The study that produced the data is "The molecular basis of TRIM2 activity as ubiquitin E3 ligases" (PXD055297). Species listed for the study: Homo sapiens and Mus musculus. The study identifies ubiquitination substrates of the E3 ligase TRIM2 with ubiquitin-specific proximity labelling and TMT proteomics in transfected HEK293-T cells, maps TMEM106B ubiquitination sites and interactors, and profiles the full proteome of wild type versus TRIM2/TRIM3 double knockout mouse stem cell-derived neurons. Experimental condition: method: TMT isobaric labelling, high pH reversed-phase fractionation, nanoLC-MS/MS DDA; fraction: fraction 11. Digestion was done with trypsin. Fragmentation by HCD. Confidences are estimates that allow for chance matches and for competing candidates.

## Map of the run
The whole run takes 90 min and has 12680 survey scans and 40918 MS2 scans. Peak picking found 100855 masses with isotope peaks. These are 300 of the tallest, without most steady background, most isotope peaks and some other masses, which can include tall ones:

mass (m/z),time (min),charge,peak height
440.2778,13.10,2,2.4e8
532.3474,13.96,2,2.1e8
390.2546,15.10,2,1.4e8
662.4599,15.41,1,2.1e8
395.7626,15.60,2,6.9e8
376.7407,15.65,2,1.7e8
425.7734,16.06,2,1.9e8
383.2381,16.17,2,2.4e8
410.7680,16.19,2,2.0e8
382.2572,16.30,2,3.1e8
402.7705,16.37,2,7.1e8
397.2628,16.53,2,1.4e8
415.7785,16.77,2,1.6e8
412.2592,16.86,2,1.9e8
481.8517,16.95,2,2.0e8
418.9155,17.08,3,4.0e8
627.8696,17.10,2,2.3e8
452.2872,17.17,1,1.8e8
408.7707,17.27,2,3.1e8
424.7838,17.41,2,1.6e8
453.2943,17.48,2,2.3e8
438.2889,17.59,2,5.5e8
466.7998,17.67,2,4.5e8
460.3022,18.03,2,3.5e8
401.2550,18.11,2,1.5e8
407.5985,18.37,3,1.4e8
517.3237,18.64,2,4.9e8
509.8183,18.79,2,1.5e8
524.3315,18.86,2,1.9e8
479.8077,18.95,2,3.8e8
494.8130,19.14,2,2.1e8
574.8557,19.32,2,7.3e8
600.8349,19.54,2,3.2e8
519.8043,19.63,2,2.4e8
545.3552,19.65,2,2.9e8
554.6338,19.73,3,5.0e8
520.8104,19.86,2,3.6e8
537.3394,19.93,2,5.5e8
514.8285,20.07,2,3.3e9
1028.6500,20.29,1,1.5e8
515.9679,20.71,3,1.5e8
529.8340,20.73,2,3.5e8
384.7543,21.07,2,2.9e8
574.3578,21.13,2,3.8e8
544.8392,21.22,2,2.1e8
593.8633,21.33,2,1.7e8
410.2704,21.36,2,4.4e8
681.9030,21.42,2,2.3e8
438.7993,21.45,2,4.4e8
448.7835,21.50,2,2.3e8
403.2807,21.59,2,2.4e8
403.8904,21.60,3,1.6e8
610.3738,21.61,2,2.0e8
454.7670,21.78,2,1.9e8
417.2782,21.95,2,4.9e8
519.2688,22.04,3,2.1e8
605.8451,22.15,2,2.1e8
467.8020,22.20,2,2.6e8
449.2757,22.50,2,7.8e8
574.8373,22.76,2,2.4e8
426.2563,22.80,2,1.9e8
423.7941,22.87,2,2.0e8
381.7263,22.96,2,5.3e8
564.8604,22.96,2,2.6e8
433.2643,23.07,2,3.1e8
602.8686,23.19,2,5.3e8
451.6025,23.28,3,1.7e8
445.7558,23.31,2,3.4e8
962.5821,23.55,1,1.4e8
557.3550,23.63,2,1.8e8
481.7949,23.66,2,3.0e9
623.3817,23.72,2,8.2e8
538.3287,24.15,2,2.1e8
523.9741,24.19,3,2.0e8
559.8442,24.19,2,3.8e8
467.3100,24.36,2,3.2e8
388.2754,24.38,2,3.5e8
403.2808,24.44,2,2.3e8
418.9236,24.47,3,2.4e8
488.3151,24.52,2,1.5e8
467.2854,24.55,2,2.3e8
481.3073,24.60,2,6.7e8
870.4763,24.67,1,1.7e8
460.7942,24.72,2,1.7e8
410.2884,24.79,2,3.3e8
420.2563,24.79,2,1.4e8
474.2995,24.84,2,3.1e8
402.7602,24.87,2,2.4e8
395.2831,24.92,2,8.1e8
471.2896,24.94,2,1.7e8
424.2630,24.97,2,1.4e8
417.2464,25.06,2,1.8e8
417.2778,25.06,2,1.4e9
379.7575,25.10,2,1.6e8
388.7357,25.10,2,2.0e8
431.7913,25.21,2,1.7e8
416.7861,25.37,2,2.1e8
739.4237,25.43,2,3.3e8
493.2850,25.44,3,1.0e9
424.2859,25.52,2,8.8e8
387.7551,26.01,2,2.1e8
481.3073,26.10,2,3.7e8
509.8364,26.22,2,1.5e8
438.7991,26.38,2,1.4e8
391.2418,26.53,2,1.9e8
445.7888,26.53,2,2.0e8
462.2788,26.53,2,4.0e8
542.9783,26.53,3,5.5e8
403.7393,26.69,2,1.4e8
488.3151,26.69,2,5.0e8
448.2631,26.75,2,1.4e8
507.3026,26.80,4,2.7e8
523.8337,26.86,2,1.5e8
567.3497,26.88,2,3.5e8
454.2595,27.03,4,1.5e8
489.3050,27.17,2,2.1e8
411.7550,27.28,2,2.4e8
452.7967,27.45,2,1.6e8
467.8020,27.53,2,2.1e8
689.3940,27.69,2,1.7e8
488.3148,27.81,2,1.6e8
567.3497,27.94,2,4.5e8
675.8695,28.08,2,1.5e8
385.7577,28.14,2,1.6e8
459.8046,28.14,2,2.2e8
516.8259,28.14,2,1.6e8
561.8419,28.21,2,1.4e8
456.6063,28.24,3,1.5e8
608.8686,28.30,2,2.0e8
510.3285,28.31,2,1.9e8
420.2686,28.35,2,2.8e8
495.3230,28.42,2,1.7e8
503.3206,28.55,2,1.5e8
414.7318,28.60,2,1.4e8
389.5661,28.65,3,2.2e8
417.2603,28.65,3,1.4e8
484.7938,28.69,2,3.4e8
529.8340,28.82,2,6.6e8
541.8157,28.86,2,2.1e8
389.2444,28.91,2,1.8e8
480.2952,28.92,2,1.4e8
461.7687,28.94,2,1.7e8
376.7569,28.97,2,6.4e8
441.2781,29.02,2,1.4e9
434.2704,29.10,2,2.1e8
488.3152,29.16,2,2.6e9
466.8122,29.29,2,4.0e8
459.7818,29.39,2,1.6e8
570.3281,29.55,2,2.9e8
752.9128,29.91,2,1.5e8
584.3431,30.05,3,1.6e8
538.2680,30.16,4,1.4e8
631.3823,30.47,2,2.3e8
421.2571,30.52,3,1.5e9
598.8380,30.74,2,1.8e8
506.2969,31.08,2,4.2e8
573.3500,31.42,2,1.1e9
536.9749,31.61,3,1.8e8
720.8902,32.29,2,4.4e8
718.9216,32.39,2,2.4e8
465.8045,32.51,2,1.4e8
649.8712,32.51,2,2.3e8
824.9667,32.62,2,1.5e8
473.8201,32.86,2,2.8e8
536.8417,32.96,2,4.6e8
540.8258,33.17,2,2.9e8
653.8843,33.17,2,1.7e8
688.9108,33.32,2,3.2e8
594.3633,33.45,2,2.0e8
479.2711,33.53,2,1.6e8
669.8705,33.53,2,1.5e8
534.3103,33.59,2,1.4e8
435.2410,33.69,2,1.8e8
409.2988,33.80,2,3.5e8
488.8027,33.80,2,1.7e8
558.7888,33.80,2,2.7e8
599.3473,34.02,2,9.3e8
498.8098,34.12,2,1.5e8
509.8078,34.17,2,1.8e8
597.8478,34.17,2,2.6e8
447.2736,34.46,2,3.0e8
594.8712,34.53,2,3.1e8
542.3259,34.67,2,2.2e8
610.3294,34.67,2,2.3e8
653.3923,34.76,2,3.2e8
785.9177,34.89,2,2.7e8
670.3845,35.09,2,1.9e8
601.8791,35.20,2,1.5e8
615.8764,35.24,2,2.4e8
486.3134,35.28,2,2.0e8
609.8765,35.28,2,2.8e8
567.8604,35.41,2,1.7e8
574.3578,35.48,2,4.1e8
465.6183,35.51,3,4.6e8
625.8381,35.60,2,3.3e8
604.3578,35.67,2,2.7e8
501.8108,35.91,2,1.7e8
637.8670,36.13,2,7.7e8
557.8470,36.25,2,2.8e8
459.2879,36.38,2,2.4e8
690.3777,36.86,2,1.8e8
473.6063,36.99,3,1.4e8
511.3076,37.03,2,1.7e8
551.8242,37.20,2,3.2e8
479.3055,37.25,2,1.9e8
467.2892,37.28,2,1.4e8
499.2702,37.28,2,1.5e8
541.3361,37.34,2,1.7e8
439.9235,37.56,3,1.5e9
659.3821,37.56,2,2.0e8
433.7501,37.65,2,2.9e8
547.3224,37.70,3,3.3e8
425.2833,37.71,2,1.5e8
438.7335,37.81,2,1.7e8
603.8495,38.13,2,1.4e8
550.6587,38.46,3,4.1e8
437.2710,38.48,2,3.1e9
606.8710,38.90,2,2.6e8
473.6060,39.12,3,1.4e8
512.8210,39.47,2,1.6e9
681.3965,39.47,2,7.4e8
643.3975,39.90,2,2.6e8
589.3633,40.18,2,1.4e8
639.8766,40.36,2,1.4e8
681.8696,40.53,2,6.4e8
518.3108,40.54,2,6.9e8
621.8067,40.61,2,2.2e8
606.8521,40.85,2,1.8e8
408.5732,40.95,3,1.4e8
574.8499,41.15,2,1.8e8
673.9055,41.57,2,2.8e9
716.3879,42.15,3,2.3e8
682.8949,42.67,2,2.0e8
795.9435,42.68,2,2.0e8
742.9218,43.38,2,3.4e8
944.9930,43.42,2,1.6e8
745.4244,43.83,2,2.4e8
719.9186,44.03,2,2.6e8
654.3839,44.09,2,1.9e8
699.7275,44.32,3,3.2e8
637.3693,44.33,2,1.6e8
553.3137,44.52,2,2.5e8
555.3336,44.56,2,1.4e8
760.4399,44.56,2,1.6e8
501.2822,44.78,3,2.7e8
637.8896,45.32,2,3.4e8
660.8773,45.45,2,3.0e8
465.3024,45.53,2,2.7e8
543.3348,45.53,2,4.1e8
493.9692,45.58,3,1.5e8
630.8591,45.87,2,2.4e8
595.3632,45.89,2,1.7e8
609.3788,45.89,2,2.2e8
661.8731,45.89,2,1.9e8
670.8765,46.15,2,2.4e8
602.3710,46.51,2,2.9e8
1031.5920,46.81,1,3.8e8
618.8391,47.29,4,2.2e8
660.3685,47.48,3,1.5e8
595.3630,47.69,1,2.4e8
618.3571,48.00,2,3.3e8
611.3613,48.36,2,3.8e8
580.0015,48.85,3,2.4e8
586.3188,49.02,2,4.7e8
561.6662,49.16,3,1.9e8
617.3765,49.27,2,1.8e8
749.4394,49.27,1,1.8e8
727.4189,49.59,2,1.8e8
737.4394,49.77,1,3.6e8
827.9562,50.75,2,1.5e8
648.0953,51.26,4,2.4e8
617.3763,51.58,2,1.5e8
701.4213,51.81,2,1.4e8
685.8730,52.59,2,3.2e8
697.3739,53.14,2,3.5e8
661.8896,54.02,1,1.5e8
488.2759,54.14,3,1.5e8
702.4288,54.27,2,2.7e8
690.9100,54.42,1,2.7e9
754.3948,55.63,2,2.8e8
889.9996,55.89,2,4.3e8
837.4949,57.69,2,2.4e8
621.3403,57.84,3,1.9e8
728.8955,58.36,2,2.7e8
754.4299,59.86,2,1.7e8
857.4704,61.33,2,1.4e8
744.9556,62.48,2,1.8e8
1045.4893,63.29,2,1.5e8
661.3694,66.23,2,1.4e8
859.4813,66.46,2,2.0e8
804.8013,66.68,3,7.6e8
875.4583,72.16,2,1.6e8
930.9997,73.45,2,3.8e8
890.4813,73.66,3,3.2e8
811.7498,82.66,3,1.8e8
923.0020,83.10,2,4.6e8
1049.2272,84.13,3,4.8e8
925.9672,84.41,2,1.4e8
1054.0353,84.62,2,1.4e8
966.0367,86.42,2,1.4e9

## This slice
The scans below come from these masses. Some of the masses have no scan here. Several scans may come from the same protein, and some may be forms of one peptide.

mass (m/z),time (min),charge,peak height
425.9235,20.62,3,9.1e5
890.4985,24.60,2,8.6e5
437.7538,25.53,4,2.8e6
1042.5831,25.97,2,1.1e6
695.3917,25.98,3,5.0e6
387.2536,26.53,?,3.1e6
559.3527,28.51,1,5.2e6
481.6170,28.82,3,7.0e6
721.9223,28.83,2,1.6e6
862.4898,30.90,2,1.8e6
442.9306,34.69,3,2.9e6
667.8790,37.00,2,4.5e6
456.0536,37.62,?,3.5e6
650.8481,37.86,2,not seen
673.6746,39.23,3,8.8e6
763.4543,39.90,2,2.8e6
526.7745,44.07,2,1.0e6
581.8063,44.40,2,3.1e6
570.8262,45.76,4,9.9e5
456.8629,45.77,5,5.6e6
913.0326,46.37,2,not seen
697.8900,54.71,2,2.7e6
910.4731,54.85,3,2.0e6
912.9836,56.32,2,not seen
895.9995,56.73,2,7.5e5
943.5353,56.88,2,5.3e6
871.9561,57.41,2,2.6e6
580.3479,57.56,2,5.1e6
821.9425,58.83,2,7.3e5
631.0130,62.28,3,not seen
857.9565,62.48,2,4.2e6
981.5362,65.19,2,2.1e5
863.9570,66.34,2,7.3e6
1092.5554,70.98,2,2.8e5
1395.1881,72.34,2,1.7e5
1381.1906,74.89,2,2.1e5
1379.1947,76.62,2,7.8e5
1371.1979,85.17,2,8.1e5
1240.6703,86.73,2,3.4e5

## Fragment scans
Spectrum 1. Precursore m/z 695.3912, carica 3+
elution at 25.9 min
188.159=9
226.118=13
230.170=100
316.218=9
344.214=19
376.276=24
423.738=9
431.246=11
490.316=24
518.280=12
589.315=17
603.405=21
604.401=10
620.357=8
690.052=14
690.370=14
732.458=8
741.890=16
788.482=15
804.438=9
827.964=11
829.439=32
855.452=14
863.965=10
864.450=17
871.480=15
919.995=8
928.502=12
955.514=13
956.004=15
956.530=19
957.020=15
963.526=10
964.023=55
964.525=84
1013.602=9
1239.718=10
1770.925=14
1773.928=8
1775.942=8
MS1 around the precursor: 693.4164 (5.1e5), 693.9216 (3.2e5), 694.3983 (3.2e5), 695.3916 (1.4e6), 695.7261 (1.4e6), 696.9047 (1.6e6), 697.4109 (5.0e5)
Peaks accounted for: 376.276 y1, 490.316 y2, 603.405 y3, 788.482 y5, 1013.602 y8, 344.214 b1, 431.246 b2, 518.280 b3, 589.315 b4, 690.370 b5, 423.738 b6^2+, 829.439 b6-NH3, 316.218 a1, 226.118 internal GPA, 230.170 whole tag
What it could be:
* (tmt)-NSSATRPQGPAGQLNK(tmt), probability 0.99
From: Ribosomal RNA processing protein 1 homolog B (Rrp1b, Q91YK2)

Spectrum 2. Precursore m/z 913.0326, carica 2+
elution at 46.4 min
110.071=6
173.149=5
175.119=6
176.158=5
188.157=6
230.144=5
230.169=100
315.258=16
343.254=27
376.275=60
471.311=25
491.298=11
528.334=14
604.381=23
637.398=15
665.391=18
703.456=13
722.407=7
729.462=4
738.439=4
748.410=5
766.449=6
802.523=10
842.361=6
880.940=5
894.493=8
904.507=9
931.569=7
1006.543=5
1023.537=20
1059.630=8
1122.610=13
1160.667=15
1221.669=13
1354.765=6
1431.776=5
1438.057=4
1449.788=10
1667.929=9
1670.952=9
Peaks accounted for: 376.275 y1, 491.298 y2, 604.381 y3, 703.456 y4, 802.523 y5, 931.569 y6, 1059.630 y7, 1160.667 y8, 1354.765 y10, 343.254 b1, 471.311 b2, 528.334 b3, 665.391 b4, 766.449 b5, 894.493 b6, 1023.537 b7, 1122.610 b8, 1221.669 b9, 1449.788 b11, 1431.776 b11-H2O, 315.258 a1, 637.398 a4, 904.507 prec-NH3^2+, 110.071 imm(H), 230.169 whole tag
What it could be:
* (tmt)-LQGHTQEVVLDK(tmt), probability 0.99
From: Pumilio homolog 3 (Pum3, Q8BKS9)

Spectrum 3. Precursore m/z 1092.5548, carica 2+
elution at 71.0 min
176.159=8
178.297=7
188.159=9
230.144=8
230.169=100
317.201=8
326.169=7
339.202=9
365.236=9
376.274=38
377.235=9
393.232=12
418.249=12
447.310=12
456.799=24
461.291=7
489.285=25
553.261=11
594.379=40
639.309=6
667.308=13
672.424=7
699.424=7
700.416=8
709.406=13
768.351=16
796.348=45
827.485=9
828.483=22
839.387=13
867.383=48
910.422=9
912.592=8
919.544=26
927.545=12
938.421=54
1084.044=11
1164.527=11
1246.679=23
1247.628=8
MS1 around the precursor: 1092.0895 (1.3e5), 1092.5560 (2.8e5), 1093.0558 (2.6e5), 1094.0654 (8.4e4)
Peaks accounted for: 376.274 y1, 447.310 y2, 594.379 y3, 709.406 y4, 919.544 y6, 1246.679 y9, 393.232 b1, 553.261 b2, 667.308 b3, 796.348 b4, 867.383 b5, 938.421 b6, 1164.527 b8, 365.236 a1, 639.309 a3, 768.351 a4, 839.387 a5, 910.422 a6, 1084.044 prec-NH3^2+, 326.169 internal PLD, 230.169 whole tag
What it could be:
* (tmt)-YC(cam)NEAAPETPLDFAK(tmt), probability 0.99
From: Nucleolar complex protein 3 homolog (Noc3l, Q8VI84)

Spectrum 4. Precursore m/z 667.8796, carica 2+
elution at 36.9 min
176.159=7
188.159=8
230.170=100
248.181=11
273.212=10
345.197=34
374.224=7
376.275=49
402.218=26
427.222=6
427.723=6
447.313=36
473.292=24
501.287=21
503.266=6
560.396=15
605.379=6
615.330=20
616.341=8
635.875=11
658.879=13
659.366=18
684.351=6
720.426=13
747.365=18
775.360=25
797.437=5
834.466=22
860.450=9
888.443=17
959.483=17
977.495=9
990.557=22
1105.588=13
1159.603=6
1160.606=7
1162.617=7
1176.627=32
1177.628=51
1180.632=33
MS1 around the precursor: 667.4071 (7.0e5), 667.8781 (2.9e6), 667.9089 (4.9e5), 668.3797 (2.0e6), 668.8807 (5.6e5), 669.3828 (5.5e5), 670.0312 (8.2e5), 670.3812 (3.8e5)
Peaks accounted for: 376.275 y1, 447.313 y2, 560.396 y3, 720.426 y4, 834.466 y5, 990.557 y7, 345.197 b1, 402.218 b2, 501.287 b3, 615.330 b4, 775.360 b5, 888.443 b6, 959.483 b7, 374.224 a2, 473.292 a3, 747.365 a5, 860.450 a6, 658.879 prec-H2O^2+, 659.366 prec-NH3^2+, 230.170 whole tag
What it could be:
* (tmt)-DGVNC(cam)LAK(tmt), probability 0.99
From: DDB1- and CUL4-associated factor 13 (Dcaf13, Q6PAC3)

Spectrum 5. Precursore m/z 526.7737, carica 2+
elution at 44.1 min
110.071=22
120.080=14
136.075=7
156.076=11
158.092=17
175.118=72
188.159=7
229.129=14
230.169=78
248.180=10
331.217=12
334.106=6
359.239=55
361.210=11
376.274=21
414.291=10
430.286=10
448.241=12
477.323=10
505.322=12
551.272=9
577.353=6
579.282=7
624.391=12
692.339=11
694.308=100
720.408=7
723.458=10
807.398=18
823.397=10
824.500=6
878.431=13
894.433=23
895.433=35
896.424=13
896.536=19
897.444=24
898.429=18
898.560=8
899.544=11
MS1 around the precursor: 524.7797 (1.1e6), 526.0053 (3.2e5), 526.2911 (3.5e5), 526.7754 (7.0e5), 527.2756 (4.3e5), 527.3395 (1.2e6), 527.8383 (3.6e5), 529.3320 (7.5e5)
Peaks accounted for: 175.118 y1, 359.239 y3, 692.339 y6, 361.210 b1, 448.241 b2, 579.282 b3, 694.308 b4, 807.398 b5, 878.431 b6, 158.092 y1-NH3, 229.129 y2-NH3, 334.106 internal SMD, 230.169 whole tag
What it could be:
* (tmt)-MSMDIAR, probability 0.98
From: WD repeat and FYVE domain-containing protein 1 (Wdfy1, E9Q4P1)

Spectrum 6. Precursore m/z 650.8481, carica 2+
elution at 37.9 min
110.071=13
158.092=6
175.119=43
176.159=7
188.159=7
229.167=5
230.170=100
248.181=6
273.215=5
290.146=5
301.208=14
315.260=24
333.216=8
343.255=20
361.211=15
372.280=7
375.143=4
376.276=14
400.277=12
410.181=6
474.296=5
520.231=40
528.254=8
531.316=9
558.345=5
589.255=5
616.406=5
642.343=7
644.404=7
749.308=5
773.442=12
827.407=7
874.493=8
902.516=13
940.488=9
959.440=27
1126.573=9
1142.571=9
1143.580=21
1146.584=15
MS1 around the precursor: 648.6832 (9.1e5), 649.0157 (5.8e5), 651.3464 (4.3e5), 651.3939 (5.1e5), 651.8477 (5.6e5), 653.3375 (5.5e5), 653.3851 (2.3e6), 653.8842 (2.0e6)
Peaks accounted for: 175.119 y1, 290.146 y2, 528.254 y4, 827.407 y7, 940.488 y8, 361.211 b1, 474.296 b2, 531.316 b3, 644.404 b4, 773.442 b5, 874.493 b6, 1126.573 b8, 158.092 y1-NH3, 410.181 y3-NH3, 333.216 a1, 616.406 a4, 642.343 prec-NH3^2+, 110.071 imm(H), 230.170 whole tag
What it could be:
* (tmt)-MLGLETHDR, probability 0.99
From: COP9 signalosome complex subunit 5 (Cops5, O35864)

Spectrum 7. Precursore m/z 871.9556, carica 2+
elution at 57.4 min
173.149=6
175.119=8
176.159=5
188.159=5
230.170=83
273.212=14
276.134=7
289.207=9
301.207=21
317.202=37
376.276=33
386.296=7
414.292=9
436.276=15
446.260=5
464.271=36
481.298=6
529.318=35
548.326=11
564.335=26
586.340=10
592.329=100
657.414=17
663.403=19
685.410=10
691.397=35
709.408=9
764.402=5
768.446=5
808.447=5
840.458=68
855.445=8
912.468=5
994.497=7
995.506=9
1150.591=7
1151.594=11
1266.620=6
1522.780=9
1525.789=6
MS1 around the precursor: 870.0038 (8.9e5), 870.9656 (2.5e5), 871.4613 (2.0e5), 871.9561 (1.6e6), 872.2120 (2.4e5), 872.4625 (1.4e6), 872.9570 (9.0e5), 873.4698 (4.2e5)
Peaks accounted for: 376.276 y1, 548.326 y3, 764.402 y5, 301.207 b1, 414.292 b2, 529.318 b3, 586.340 b4, 685.410 b5, 1150.591 y9-CH4SO, 768.446 b6-CH4SO, 273.212 a1, 386.296 a2, 657.414 a5, 230.170 whole tag
What it could be:
* (tmt)-AIDGVM(ox)FSEGDK(tmt), probability 0.99
From: Neural cell adhesion molecule 2 (Ncam2, O35136)

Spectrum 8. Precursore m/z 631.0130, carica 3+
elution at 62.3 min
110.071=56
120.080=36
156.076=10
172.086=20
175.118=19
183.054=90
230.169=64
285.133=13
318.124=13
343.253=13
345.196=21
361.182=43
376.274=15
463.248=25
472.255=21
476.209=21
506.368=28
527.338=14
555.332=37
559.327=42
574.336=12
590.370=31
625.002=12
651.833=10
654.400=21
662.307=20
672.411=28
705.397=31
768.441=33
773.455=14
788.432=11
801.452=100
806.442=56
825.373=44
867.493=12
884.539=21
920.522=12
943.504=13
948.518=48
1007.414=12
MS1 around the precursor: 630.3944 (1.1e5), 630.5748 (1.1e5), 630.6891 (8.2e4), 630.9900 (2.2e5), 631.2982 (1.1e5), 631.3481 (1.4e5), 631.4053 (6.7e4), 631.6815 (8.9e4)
Peaks accounted for: 590.370 y3, 705.397 y4, 806.442 y5, 943.504 y6, 472.255 y6^2+, 343.253 b1, 559.327 b3, 672.411 b4, 801.452 b5, 948.518 b6, 788.432 y5-H2O, 463.248 y6-H2O^2+, 654.400 b4-H2O, 773.455 a5, 920.522 a6, 625.002 prec-H2O^3+, 285.133 internal FH, 574.336 internal TDK(tmt), 110.071 imm(H), 120.080 imm(F), 230.169 whole tag
What it could be:
* (tmt)-ISELEFHTDK(tmt)VD, probability 0.99
From: PH-interacting protein (Phip, Q8VDD9)

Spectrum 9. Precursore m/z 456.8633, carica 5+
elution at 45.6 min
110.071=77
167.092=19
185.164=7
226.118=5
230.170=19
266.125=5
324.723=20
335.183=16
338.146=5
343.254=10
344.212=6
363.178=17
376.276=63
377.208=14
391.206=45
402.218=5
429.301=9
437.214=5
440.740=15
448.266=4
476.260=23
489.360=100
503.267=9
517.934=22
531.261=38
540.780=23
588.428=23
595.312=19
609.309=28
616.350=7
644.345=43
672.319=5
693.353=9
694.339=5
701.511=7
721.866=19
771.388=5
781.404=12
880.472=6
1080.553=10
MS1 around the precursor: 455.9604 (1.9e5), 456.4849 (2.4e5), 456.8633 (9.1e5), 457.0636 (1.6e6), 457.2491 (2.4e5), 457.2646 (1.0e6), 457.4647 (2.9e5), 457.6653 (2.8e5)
Peaks accounted for: 376.276 y1, 489.360 y2, 588.428 y3, 701.511 y4, 402.218 b2, 531.261 b3, 644.345 b4, 781.404 b5, 391.206 b5^2+, 880.472 b6, 440.740 b6^2+, 476.260 b7^2+, 1080.553 b8, 540.780 b8^2+, 609.309 b9^2+, 693.353 b11^2+, 721.866 b12^2+, 503.267 a3, 616.350 a4, 226.118 internal PAG, 266.125 internal AGH, 338.146 internal AEH, 363.178 internal HPAG, 437.214 internal GELH, 110.071 imm(H), 230.170 whole tag
What it could be:
* (tmt)-DGELHVAEHPAGHLVLK(tmt), probability 0.99
From: Pumilio homolog 3 (Pum3, Q8BKS9)

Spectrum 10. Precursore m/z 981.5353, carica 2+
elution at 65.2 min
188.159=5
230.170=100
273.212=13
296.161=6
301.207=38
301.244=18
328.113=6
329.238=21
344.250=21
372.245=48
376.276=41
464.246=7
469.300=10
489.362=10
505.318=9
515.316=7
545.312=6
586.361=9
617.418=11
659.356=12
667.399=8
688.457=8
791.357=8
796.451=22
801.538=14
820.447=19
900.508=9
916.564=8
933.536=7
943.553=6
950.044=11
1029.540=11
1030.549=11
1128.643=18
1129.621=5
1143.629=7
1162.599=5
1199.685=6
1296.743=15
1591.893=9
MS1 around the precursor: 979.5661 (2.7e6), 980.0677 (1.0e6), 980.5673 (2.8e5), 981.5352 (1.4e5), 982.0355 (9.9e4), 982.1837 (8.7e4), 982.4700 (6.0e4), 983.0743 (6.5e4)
Peaks accounted for: 376.276 y1, 505.318 y2, 820.447 y5, 933.536 y6, 329.238 b1, 545.312 b3, 659.356 b4, 900.508 b6, 1029.540 b7, 301.244 a1, 230.170 whole tag, 1030.549 b7 isotope
What it could be:
* (tmt)-VSENLQELPSMEK(tmt), probability 0.99
From: CASP8-associated protein 2 (Casp8ap2, Q9WUF3)

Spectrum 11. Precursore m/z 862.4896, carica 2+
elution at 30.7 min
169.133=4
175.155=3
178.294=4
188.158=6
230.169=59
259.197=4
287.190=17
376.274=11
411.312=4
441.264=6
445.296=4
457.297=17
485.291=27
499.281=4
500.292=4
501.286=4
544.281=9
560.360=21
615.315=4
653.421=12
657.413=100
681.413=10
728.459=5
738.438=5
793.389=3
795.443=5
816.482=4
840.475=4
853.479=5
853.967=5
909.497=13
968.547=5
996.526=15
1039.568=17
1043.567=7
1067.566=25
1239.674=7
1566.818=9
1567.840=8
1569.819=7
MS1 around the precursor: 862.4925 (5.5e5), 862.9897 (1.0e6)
Peaks accounted for: 376.274 y1, 560.360 y3, 657.413 y4, 1043.567 y9, 1239.674 y11, 287.190 b1, 485.291 b3, 681.413 b5, 738.438 b6, 909.497 b8, 996.526 b9, 1067.566 b10, 445.296 y2-H2O, 259.197 a1, 457.297 a3, 653.421 a5, 1039.568 a10, 853.479 prec-H2O^2+, 853.967 prec-NH3^2+, 230.169 whole tag
What it could be:
* (tmt)-GPTPVGGNSAPPSK(tmt), probability 0.99
From: Proline-rich protein 12 (Prr12, E9PYL2)

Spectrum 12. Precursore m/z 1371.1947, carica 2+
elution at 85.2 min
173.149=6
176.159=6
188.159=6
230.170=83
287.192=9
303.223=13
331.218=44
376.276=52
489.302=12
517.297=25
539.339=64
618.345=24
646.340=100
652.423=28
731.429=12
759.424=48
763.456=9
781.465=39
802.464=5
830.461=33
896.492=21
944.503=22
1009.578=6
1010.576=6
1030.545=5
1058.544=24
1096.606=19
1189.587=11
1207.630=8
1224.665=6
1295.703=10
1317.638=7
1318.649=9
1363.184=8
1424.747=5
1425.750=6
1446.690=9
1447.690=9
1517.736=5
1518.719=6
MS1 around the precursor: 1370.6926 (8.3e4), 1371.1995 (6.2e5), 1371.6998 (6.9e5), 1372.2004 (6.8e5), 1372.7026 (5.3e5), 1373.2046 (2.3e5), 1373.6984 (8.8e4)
Peaks accounted for: 376.276 y1, 539.339 y2, 652.423 y3, 781.465 y4, 896.492 y5, 1009.578 y6, 1096.606 y7, 1224.665 y8, 1295.703 y9, 1424.747 y10, 331.218 b1, 517.297 b2, 646.340 b3, 759.424 b4, 830.461 b5, 944.503 b6, 1058.544 b7, 1189.587 b8, 1317.638 b9, 1446.690 b10, 1517.736 b11, 763.456 y4-H2O, 1207.630 y8-NH3, 303.223 a1, 489.302 a2, 618.345 a3, 731.429 a4, 802.464 a5, 1030.545 a7, 230.170 whole tag, 1010.576 y6 isotope, 1318.649 b9 isotope, 1425.750 y10 isotope, 1447.690 b10 isotope
What it could be:
* (tmt)-TWELANNMQEAQSIDEIYK(tmt), probability 0.99
From: COP9 signalosome complex subunit 5 (Cops5, O35864)

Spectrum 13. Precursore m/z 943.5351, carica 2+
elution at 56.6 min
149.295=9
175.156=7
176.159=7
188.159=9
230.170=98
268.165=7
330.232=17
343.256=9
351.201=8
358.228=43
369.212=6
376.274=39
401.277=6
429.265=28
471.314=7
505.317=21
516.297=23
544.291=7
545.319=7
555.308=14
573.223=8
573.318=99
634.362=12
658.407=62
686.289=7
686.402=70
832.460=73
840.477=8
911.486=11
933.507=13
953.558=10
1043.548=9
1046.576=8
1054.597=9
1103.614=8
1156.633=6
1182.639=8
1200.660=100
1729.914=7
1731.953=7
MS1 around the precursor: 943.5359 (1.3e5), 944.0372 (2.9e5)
Peaks accounted for: 376.274 y1, 505.317 y2, 634.362 y3, 832.460 y5, 933.507 y6, 1103.614 y8, 1200.660 y9, 358.228 b1, 429.265 b2, 516.297 b3, 573.318 b4, 686.402 b5, 840.477 b7, 953.558 b8, 1054.597 b9, 555.308 b4-H2O, 330.232 a1, 658.407 a5, 268.165 internal GIP, 369.212 internal PGLT, 230.170 whole tag
What it could be:
* (tmt)-QASGIPGLTPTEEK(tmt), probability 0.99
From: Cytochrome P450 20A1 (Cyp20a1, Q8BKE6)

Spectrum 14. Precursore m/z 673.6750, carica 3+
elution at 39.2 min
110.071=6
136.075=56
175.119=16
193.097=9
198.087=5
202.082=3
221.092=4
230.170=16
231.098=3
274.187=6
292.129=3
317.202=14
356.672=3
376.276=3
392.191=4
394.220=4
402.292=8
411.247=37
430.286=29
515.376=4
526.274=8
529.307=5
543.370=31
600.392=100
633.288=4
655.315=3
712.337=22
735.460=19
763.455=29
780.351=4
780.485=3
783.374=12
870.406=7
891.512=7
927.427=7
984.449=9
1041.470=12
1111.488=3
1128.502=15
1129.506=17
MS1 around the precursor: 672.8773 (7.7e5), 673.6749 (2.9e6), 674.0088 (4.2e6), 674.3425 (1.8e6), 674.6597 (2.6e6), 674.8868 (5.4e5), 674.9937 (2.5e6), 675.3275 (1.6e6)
Peaks accounted for: 175.119 y1, 274.187 y2, 411.247 y3, 526.274 y4, 655.315 y5, 712.337 y6, 356.672 y6^2+, 783.374 y7, 392.191 y7^2+, 870.406 y8, 927.427 y9, 984.449 y10, 1041.470 y11, 1128.502 y12, 317.202 b1, 430.286 b2, 543.370 b3, 600.392 b4, 763.455 b5, 891.512 b6, 394.220 y3-NH3, 402.292 a2, 515.376 a3, 735.460 a5, 193.097 internal GY-CO, 202.082 internal SGG, 221.092 internal GY, 292.129 internal YQ, 110.071 imm(H), 136.075 imm(Y), 230.170 whole tag, 1129.506 y12 isotope
What it could be:
* (tmt)-SLLGYQSGGGSAGEDHVR, probability 0.99
From: Cytochrome P450 20A1 (Cyp20a1, Q8BKE6)

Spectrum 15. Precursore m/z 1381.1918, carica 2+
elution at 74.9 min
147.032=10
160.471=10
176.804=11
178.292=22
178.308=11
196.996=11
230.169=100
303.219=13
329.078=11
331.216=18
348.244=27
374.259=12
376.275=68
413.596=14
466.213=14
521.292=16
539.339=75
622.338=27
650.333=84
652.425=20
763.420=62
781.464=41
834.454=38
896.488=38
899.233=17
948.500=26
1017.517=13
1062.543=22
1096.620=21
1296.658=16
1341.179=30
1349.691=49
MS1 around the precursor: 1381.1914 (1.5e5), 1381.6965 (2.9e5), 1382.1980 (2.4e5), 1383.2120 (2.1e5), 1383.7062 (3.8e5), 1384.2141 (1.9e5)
Relative to scan 12, the neutral mass is about 19.99 Da heavier. Shared peaks include scan 12's b1, y1, y2, y3, y4, y5 and y7.
Peaks accounted for: 376.275 y1, 539.339 y2, 652.425 y3, 781.464 y4, 896.488 y5, 1096.620 y7, 331.216 b1, 521.292 b2, 650.333 b3, 763.420 b4, 834.454 b5, 948.500 b6, 1062.543 b7, 303.219 a1, 622.338 a3, 230.169 whole tag
What it could be:
* (tmt)-TW(kyn)ELANNM(ox)QEAQSIDEIYK(tmt), probability 0.90
From: COP9 signalosome complex subunit 5 (Cops5, O35864)

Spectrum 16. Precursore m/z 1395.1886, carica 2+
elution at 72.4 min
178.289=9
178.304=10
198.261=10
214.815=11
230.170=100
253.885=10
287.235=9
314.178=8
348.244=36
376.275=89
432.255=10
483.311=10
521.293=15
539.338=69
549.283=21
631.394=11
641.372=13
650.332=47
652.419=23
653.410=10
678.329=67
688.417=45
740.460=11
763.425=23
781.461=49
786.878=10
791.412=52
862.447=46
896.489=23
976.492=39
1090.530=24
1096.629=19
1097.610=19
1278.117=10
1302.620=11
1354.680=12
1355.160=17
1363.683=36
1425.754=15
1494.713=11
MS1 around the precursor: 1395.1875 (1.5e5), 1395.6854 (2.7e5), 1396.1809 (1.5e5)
Relative to scan 15, this peptide measures about 27.99 Da heavier. Recurring here: scan 15's y1, y2, y3, y4 and y5. Shifted by that mass: that scan's b2 to 549.283, b3 to 678.329, b4 to 791.412, b5 to 862.447, b6 to 976.492.
Peaks accounted for: 376.275 y1, 539.338 y2, 652.419 y3, 781.461 y4, 896.489 y5, 549.283 b2, 678.329 b3, 791.412 b4, 862.447 b5, 976.492 b6, 1090.530 b7, 521.293 a2, 650.332 a3, 230.170 whole tag
What it could be:
* (tmt)-TW(diox)ELANNM(ox)QEAQSIDEIYK(tmt), probability 0.85
From: COP9 signalosome complex subunit 5 (Cops5, O35864)

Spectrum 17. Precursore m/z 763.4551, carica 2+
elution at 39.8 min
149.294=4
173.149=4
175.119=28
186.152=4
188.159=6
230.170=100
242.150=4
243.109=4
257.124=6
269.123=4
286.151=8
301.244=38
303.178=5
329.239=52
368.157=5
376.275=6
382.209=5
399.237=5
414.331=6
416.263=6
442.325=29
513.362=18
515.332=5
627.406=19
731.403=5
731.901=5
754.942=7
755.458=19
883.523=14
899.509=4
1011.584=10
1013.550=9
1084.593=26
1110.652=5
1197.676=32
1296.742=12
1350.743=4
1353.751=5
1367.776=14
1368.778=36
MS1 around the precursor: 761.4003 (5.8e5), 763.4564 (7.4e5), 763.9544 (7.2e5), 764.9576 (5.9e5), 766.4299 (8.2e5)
Peaks accounted for: 175.119 y1, 303.178 y2, 416.263 y3, 515.332 y4, 899.509 y7, 1013.550 y8, 1084.593 y9, 1197.676 y10, 329.239 b1, 442.325 b2, 513.362 b3, 627.406 b4, 755.458 b5, 883.523 b6, 1011.584 b7, 1110.652 b8, 286.151 y2-NH3, 399.237 y3-NH3, 301.244 a1, 414.331 a2, 754.942 prec-NH3^2+, 242.150 internal LQ, 243.109 internal NQ, 257.124 internal QQ, 230.170 whole tag
What it could be:
* (tmt)-VIANQQQVLQR, probability 0.99
From: Prostate tumor-overexpressed gene 1 protein homolog (Ptov1, Q91VU8)

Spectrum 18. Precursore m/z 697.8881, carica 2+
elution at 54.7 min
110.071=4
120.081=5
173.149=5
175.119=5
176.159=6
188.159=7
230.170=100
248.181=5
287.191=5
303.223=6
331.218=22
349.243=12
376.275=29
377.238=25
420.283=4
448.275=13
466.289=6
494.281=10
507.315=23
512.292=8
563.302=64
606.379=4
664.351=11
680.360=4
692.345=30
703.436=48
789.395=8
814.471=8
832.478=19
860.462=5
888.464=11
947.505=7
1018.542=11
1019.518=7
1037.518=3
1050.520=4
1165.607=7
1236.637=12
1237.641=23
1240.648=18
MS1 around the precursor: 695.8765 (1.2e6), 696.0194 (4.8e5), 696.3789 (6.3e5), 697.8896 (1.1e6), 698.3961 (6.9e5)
Peaks accounted for: 376.275 y1, 507.315 y2, 606.379 y3, 703.436 y4, 832.478 y5, 947.505 y6, 1018.542 y7, 377.238 b1, 448.275 b2, 563.302 b3, 692.345 b4, 789.395 b5, 888.464 b6, 814.471 y5-H2O, 349.243 a1, 420.283 a2, 664.351 a4, 120.081 imm(F), 230.170 whole tag
What it could be:
* (tmt)-FADEPVMK(tmt), probability 0.99
From: Cytochrome P450 20A1 (Cyp20a1, Q8BKE6)

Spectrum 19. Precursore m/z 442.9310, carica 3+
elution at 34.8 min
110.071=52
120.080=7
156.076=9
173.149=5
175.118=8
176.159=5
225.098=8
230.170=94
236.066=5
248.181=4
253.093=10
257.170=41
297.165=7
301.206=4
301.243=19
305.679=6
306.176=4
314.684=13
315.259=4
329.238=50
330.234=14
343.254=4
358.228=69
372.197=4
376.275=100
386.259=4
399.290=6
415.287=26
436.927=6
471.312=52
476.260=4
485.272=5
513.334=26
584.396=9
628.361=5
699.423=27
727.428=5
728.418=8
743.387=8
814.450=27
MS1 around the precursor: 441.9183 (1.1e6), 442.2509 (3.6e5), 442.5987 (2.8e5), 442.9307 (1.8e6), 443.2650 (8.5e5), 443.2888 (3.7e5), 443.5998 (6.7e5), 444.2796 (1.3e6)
Peaks accounted for: 376.275 y1, 513.334 y2, 257.170 y2^2+, 628.361 y3, 314.684 y3^2+, 743.387 y4, 372.197 y4^2+, 358.228 b1, 471.312 b2, 584.396 b3, 699.423 b4, 814.450 b5, 476.260 b6^2+, 305.679 y3-H2O^2+, 330.234 a1, 436.927 prec-H2O^3+, 225.098 internal DH-CO, 253.093 internal DH, 110.071 imm(H), 230.170 whole tag
What it could be:
* (tmt)-QLLDDHK(tmt), probability 0.99
From: Branched-chain alpha-ketoacid dehydrogenase kinase (Bckdk, O55028)

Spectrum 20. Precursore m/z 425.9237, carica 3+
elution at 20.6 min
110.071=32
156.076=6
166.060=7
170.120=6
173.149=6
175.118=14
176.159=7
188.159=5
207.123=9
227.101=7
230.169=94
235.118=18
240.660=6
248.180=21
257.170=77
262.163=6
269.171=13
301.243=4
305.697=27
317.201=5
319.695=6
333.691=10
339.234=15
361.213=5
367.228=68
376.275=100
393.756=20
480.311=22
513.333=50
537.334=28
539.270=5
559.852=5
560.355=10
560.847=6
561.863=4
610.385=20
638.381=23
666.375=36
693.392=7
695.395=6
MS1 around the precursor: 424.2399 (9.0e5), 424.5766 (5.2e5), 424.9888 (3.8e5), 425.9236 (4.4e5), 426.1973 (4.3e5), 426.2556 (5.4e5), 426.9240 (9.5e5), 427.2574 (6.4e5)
Peaks accounted for: 376.275 y1, 513.333 y2, 257.170 y2^2+, 610.385 y3, 305.697 y3^2+, 367.228 b1, 480.311 b2, 240.660 b2^2+, 537.334 b3, 269.171 b3^2+, 666.375 b4, 333.691 b4^2+, 361.213 y4-H2O^2+, 339.234 a1, 638.381 prec^2+, 207.123 internal PH-CO, 227.101 internal EP, 235.118 internal PH, 110.071 imm(H), 230.169 whole tag
What it could be:
* (tmt)-HLGEPHK(tmt), probability 0.99
From: Insulin-induced gene 2 protein (Insig2, Q91WG1) (or a close relative)

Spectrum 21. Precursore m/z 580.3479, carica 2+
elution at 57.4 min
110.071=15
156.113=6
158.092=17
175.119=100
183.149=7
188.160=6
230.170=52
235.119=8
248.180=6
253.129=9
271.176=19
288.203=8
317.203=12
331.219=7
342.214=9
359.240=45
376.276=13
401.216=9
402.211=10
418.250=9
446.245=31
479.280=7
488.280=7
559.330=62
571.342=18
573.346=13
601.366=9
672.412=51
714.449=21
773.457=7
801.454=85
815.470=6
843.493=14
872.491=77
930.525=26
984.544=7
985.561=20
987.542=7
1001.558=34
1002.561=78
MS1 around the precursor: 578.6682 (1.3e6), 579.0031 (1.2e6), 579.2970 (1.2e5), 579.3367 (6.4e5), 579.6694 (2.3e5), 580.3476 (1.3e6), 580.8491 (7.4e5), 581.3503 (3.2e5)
Peaks accounted for: 175.119 y1, 288.203 y2, 359.240 y3, 488.280 y4, 601.366 y5, 714.449 y6, 843.493 y7, 317.203 b1, 446.245 b2, 559.330 b3, 672.412 b4, 801.454 b5, 872.491 b6, 158.092 y1-NH3, 271.176 y2-NH3, 342.214 y3-NH3, 418.250 a2, 773.457 a5, 571.342 prec-H2O^2+, 230.170 whole tag
What it could be:
* (tmt)-SELIEAIR, probability 0.99
From: Pumilio homolog 3 (Pum3, Q8BKS9)

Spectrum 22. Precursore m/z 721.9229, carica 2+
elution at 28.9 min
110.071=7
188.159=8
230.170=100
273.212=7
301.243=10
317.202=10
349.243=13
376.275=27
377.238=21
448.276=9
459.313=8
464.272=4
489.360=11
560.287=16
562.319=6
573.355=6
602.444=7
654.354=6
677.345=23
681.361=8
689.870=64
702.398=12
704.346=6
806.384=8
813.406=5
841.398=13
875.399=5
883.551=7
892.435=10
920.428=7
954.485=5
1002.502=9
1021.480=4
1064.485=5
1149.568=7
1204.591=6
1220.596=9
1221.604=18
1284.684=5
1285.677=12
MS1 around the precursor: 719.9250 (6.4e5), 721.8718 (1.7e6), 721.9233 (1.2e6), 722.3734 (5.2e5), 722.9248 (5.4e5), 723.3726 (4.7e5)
Peaks accounted for: 376.275 y1, 489.360 y2, 602.444 y3, 883.551 y6, 317.202 b1, 560.287 b3, 704.346 b5, 841.398 b6, 954.485 b7, 813.406 a6, 110.071 imm(H), 230.170 whole tag
What it could be:
* (tmt)-SQDGSHLLK(tmt), probability 0.99
From: Branched-chain alpha-ketoacid dehydrogenase kinase (Bckdk, O55028)

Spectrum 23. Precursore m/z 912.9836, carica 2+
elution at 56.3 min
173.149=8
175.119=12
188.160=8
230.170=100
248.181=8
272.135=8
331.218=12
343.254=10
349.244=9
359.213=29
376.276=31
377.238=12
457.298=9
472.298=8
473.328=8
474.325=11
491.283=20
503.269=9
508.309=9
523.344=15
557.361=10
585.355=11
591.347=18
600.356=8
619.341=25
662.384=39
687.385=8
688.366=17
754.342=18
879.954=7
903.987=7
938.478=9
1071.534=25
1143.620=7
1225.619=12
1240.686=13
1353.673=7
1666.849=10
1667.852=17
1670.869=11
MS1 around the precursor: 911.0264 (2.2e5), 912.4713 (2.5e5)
Peaks accounted for: 175.119 y1, 938.478 y9, 1225.619 y12, 1353.673 y13, 359.213 b1, 472.298 b2, 600.356 b3, 687.385 b4, 272.135 y2-NH3, 331.218 a1, 903.987 prec-H2O^2+, 230.170 whole tag
What it could be:
* (tmt)-EIQSSISGVTAAYNR, probability 0.85
From: Ras GTPase-activating-like protein IQGAP1 (Iqgap1, Q9JKF1)

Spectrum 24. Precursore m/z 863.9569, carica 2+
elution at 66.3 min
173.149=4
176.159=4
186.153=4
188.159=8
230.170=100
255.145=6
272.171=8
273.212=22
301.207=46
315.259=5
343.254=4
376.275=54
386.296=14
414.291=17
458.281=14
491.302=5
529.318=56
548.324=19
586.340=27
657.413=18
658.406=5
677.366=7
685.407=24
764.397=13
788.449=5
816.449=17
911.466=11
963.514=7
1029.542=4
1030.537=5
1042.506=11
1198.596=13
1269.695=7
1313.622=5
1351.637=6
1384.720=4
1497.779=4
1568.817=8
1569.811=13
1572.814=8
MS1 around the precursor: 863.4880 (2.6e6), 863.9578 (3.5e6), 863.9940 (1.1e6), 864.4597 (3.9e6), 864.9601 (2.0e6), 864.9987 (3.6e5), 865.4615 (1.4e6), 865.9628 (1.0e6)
Compared with scan 7, the neutral mass is about 16.00 Da lighter. Shared peaks include that scan's b1, b2, b3, b4, b5, y1, y3 and y5.
Peaks accounted for: 376.275 y1, 491.302 y2, 548.324 y3, 677.366 y4, 764.397 y5, 911.466 y6, 1042.506 y7, 1198.596 y9, 1313.622 y10, 301.207 b1, 414.291 b2, 529.318 b3, 586.340 b4, 685.407 b5, 816.449 b6, 963.514 b7, 1351.637 b11, 273.212 a1, 386.296 a2, 657.413 a5, 788.449 a6, 230.170 whole tag
What it could be:
* (tmt)-AIDGVMFSEGDK(tmt), probability 0.99
From: Neural cell adhesion molecule 2 (Ncam2, O35136)

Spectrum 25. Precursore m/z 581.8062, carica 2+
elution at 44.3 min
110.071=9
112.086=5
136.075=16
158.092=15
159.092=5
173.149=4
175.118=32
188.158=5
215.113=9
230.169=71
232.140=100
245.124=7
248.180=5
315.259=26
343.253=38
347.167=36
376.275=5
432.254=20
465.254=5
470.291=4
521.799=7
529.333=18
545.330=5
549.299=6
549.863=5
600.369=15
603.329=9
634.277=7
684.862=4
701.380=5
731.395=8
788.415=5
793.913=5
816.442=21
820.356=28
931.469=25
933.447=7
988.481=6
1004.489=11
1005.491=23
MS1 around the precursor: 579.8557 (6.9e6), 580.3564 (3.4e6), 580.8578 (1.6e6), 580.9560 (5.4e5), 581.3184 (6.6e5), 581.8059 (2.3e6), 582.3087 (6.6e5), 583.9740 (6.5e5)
Peaks accounted for: 175.118 y1, 232.140 y2, 347.167 y3, 634.277 y6, 820.356 y7, 343.253 b1, 529.333 b2, 600.369 b3, 816.442 b5, 931.469 b6, 988.481 b7, 158.092 y1-NH3, 215.113 y2-NH3, 315.259 a1, 112.086 imm(R-NH3), 159.092 imm(W), 230.169 whole tag
What it could be:
* (tmt)-IWATDDGR, probability 0.95
From: PH-interacting protein (Phip, Q8VDD9) (or a close relative)

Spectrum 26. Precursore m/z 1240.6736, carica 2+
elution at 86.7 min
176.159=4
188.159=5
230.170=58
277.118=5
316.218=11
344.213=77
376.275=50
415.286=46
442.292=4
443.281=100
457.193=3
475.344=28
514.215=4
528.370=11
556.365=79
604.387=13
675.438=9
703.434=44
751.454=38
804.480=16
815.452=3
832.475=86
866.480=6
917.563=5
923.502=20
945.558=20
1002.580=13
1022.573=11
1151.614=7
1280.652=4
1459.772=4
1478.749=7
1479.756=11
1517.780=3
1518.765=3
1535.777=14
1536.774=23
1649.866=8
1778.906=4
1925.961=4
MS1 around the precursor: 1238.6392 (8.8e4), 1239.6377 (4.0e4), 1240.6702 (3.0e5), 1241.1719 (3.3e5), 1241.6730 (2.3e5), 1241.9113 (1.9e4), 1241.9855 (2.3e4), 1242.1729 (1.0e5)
Peaks accounted for: 376.275 y1, 475.344 y2, 604.387 y3, 751.454 y4, 866.480 y5, 923.502 y6, 1022.573 y7, 1151.614 y8, 1280.652 y9, 1478.749 y11, 1535.777 y12, 344.213 b1, 443.281 b2, 556.365 b3, 703.434 b4, 832.475 b5, 945.558 b6, 1002.580 b7, 1517.780 y12-H2O, 1518.765 y12-NH3, 815.452 b5-NH3, 316.218 a1, 415.286 a2, 528.370 a3, 675.438 a4, 804.480 a5, 917.563 a6, 277.118 internal FE, 457.193 internal PTEE, 230.170 whole tag, 1479.756 y11 isotope, 1536.774 y12 isotope
What it could be:
* (tmt)-NVIFEIGPTEEVGDFEVK(tmt), probability 0.99
From: Ras GTPase-activating-like protein IQGAP1 (Iqgap1, Q9JKF1)

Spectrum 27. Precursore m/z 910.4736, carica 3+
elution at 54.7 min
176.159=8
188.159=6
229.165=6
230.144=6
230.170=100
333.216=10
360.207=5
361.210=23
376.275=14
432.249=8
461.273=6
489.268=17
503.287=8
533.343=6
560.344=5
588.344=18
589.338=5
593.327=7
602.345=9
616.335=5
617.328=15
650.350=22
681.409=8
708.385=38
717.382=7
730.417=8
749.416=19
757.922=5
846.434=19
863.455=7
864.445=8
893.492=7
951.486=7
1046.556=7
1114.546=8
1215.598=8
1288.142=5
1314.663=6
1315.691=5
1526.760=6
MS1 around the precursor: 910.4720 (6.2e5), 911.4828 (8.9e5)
Peaks accounted for: 376.275 y1, 593.327 y3, 650.350 y4, 749.416 y5, 864.445 y6, 951.486 y7, 1114.546 y8, 1215.598 y9, 1314.663 y10, 1526.760 y12, 361.210 b1, 489.268 b2, 588.344 b3, 717.382 b4, 846.434 b5, 602.345 b6^2+, 708.385 b8^2+, 757.922 b9^2+, 333.216 a1, 461.273 a2, 560.344 a3, 230.170 whole tag
What it could be:
* (tmt)-MQVEEK(tmt)PDVTYSDVGGC(cam)K(tmt), probability 0.99
From: 26S proteasome regulatory subunit 7 (Psmc2, P46471)

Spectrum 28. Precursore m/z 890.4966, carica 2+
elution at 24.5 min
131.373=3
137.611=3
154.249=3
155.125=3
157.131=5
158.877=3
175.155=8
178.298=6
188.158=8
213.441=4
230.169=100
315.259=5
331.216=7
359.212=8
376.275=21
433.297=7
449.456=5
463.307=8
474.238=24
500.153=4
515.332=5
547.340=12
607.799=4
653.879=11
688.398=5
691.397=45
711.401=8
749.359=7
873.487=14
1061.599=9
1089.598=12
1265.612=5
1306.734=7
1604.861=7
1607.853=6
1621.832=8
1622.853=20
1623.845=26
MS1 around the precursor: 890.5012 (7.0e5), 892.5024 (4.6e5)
Peaks accounted for: 376.275 y1, 463.307 y2, 691.397 y4, 653.879 y8^2+, 711.401 y9^2+, 359.212 b1, 474.238 b2, 1089.598 b6, 331.216 a1, 1061.599 a6, 230.169 whole tag
What it could be:
* (tmt)-EDSGNK(tmt)PMSK(tmt), probability 0.98
From: Survival of motor neuron-related-splicing factor 30 (Smndc1, Q8BGT7)

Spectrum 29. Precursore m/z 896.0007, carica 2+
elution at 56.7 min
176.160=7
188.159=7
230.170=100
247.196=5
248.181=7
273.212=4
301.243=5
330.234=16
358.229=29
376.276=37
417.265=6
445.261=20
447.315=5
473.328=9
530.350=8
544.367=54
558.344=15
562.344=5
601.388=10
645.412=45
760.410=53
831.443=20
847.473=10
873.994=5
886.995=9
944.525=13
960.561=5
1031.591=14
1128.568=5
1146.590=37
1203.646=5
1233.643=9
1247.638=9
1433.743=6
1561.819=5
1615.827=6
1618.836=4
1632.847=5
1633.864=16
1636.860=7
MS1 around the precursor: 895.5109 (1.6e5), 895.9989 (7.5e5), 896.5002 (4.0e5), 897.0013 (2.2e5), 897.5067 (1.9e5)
Peaks accounted for: 376.276 y1, 447.315 y2, 544.367 y3, 645.412 y4, 847.473 y6, 960.561 y7, 1031.591 y8, 1233.643 y10, 1433.743 y12, 358.229 b1, 445.261 b2, 558.344 b3, 760.410 b5, 831.443 b6, 944.525 b7, 1146.590 b9, 1247.638 b10, 1128.568 b9-H2O, 330.234 a1, 417.265 a2, 530.350 a3, 886.995 prec-H2O^2+, 230.170 whole tag
What it could be:
* (tmt)-QSLSDALSDTPAK(tmt), probability 0.99
From: Spermatogenesis-defective protein 39 homolog (Vipas39, Q8BGQ1)

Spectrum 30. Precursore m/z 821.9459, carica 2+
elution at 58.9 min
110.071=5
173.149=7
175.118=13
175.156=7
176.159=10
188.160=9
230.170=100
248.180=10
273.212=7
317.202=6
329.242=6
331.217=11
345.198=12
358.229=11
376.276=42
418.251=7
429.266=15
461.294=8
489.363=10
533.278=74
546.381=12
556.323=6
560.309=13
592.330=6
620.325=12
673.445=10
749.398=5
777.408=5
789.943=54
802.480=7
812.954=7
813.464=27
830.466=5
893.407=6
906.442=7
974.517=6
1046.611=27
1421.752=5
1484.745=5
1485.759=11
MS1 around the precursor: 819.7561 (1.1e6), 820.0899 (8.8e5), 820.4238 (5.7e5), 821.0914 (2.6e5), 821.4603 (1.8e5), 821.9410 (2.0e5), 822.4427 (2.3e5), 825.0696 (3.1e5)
Peaks accounted for: 376.276 y1, 489.363 y2, 331.217 b1, 418.251 b2, 533.278 b3, 777.408 b5, 906.442 b6, 673.445 y4-CH4SO, 1046.611 y7-CH4SO, 789.943 prec-CH4SO^2+, 230.170 whole tag
What it could be:
* (tmt)-TSDPFETM(ox)LK(tmt), probability 0.99
From: Cytochrome P450 20A1 (Cyp20a1, Q8BKE6)

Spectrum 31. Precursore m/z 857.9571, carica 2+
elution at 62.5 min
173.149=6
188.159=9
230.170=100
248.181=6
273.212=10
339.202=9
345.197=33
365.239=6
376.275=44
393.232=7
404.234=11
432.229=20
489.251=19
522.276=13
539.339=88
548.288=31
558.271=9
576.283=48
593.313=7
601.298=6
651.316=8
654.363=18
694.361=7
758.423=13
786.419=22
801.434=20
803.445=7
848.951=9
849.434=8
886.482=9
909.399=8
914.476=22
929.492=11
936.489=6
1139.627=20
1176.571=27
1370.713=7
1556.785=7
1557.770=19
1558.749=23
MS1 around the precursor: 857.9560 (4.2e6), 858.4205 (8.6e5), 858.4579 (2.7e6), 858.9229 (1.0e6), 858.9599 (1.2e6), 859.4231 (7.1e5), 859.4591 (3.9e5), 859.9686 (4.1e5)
Peaks accounted for: 376.275 y1, 539.339 y2, 654.363 y3, 801.434 y4, 929.492 y5, 1139.627 y7, 1370.713 y10, 345.197 b1, 432.229 b2, 489.251 b3, 576.283 b4, 786.419 b6, 914.476 b7, 1176.571 b9, 558.271 b4-H2O, 404.234 a2, 548.288 a4, 758.423 a6, 886.482 a7, 848.951 prec-H2O^2+, 849.434 prec-NH3^2+, 339.202 internal PLQ, 601.298 internal PLQFD, 230.170 whole tag
What it could be:
* (tmt)-DSGSPLQFDYK(tmt), probability 0.99
From: Ribosomal RNA processing protein 1 homolog B (Rrp1b, Q91YK2)

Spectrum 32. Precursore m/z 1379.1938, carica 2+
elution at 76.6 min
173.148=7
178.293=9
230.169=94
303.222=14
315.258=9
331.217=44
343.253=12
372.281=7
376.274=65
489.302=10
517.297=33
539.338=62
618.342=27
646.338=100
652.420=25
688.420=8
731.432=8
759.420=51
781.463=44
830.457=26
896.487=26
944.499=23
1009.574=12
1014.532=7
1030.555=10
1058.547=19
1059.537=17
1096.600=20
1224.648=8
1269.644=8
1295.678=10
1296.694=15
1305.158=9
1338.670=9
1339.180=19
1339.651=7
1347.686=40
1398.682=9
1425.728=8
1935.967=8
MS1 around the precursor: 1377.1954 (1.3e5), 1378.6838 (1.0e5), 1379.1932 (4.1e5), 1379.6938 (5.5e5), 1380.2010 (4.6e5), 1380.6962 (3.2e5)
Against scan 15, the neutral mass is about 4.00 Da lighter. Shared peaks include that scan's b1, y1, y2, y3, y4, y5 and y7. Moved by the same mass: scan 15's b2 to 517.297, b3 to 646.338, b4 to 759.420, b5 to 830.457, b6 to 944.499.
Peaks accounted for: 376.274 y1, 539.338 y2, 652.420 y3, 781.463 y4, 896.487 y5, 1009.574 y6, 1096.600 y7, 331.217 b1, 517.297 b2, 646.338 b3, 759.420 b4, 830.457 b5, 944.499 b6, 1058.547 b7, 1269.644 b9-CH4SO, 1398.682 b10-CH4SO, 303.222 a1, 489.302 a2, 618.342 a3, 230.169 whole tag
What it could be:
* (tmt)-TWELANNM(ox)QEAQSIDEIYK(tmt), probability 0.99
From: COP9 signalosome complex subunit 5 (Cops5, O35864)

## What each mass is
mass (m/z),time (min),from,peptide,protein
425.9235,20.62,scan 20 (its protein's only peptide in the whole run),(tmt)-HLGEPHK(tmt),Insig2 (or a close relative) (rests on one peptide)
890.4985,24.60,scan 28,(tmt)-EDSGNK(tmt)PMSK(tmt),Smndc1
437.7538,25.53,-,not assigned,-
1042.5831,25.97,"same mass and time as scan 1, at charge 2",(tmt)-NSSATRPQGPAGQLNK(tmt),Rrp1b
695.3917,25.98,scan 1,(tmt)-NSSATRPQGPAGQLNK(tmt),Rrp1b
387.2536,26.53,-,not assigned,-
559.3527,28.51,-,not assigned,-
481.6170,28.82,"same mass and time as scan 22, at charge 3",(tmt)-SQDGSHLLK(tmt),Bckdk
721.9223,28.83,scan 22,(tmt)-SQDGSHLLK(tmt),Bckdk
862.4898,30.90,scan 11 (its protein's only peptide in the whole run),(tmt)-GPTPVGGNSAPPSK(tmt),Prr12 (rests on one peptide)
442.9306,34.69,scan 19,(tmt)-QLLDDHK(tmt),Bckdk
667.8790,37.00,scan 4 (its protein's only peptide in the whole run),(tmt)-DGVNC(cam)LAK(tmt),Dcaf13 (rests on one peptide)
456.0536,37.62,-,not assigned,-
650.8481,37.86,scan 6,(tmt)-MLGLETHDR,Cops5
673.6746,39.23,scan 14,(tmt)-SLLGYQSGGGSAGEDHVR,Cyp20a1
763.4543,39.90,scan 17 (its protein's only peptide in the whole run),(tmt)-VIANQQQVLQR,Ptov1 (rests on one peptide)
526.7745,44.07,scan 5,(tmt)-MSMDIAR,Wdfy1
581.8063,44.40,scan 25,(tmt)-IWATDDGR,Phip (or a close relative)
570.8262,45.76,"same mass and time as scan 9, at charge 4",(tmt)-DGELHVAEHPAGHLVLK(tmt),Pum3
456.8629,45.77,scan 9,(tmt)-DGELHVAEHPAGHLVLK(tmt),Pum3
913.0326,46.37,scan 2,(tmt)-LQGHTQEVVLDK(tmt),Pum3
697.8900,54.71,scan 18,(tmt)-FADEPVMK(tmt),Cyp20a1
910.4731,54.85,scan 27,(tmt)-MQVEEK(tmt)PDVTYSDVGGC(cam)K(tmt),Psmc2
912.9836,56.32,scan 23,(tmt)-EIQSSISGVTAAYNR,Iqgap1
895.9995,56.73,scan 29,(tmt)-QSLSDALSDTPAK(tmt),Vipas39
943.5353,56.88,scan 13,(tmt)-QASGIPGLTPTEEK(tmt),Cyp20a1
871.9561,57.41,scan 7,(tmt)-AIDGVM(ox)FSEGDK(tmt),Ncam2
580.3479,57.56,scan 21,(tmt)-SELIEAIR,Pum3
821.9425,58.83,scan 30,(tmt)-TSDPFETM(ox)LK(tmt),Cyp20a1
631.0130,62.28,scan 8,(tmt)-ISELEFHTDK(tmt)VD,Phip
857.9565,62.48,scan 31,(tmt)-DSGSPLQFDYK(tmt),Rrp1b
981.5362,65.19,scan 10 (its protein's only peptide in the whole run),(tmt)-VSENLQELPSMEK(tmt),Casp8ap2 (rests on one peptide)
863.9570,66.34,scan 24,(tmt)-AIDGVMFSEGDK(tmt),Ncam2
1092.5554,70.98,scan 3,(tmt)-YC(cam)NEAAPETPLDFAK(tmt),Noc3l
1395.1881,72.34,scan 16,(tmt)-TW(diox)ELANNM(ox)QEAQSIDEIYK(tmt),Cops5
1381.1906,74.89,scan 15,(tmt)-TW(kyn)ELANNM(ox)QEAQSIDEIYK(tmt),Cops5
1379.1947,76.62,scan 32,(tmt)-TWELANNM(ox)QEAQSIDEIYK(tmt),Cops5
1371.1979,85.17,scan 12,(tmt)-TWELANNMQEAQSIDEIYK(tmt),Cops5
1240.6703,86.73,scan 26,(tmt)-NVIFEIGPTEEVGDFEVK(tmt),Iqgap1

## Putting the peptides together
- Scans 1 and 31: 2 peptides of Ribosomal RNA processing protein 1 homolog B (Rrp1b, Q91YK2). These scans cover residues 284-294 and 627-642 of its 724 residues.
- Scans 2, 9 and 21: 3 peptides of Pumilio homolog 3 (Pum3, Q8BKS9). These scans cover residues 344-351, 493-504 and 542-558 of its 647 residues.
- Scans 6, 12, 15, 16 and 32: 2 peptides of COP9 signalosome complex subunit 5 (Cops5, O35864). These scans cover residues 12-30 and 286-294 of its 334 residues.
- Scans 8 and 25: 2 peptides of PH-interacting protein (Phip, Q8VDD9). These scans cover residues 209-216 and 358-369 of its 1821 residues. 1 of the peptides could also come from a close relative.
- Scans 13, 14, 18 and 30: 4 peptides of Cytochrome P450 20A1 (Cyp20a1, Q8BKE6). These scans cover residues 28-41, 96-123 and 389-396 of its 462 residues.
- Scans 19 and 22: 2 peptides of Branched-chain alpha-ketoacid dehydrogenase kinase (Bckdk, O55028). These scans cover residues 81-89 and 157-163 of its 412 residues.
- Scans 23 and 26: 2 peptides of Ras GTPase-activating-like protein IQGAP1 (Iqgap1, Q9JKF1). These scans cover residues 724-738 and 1587-1604 of its 1657 residues.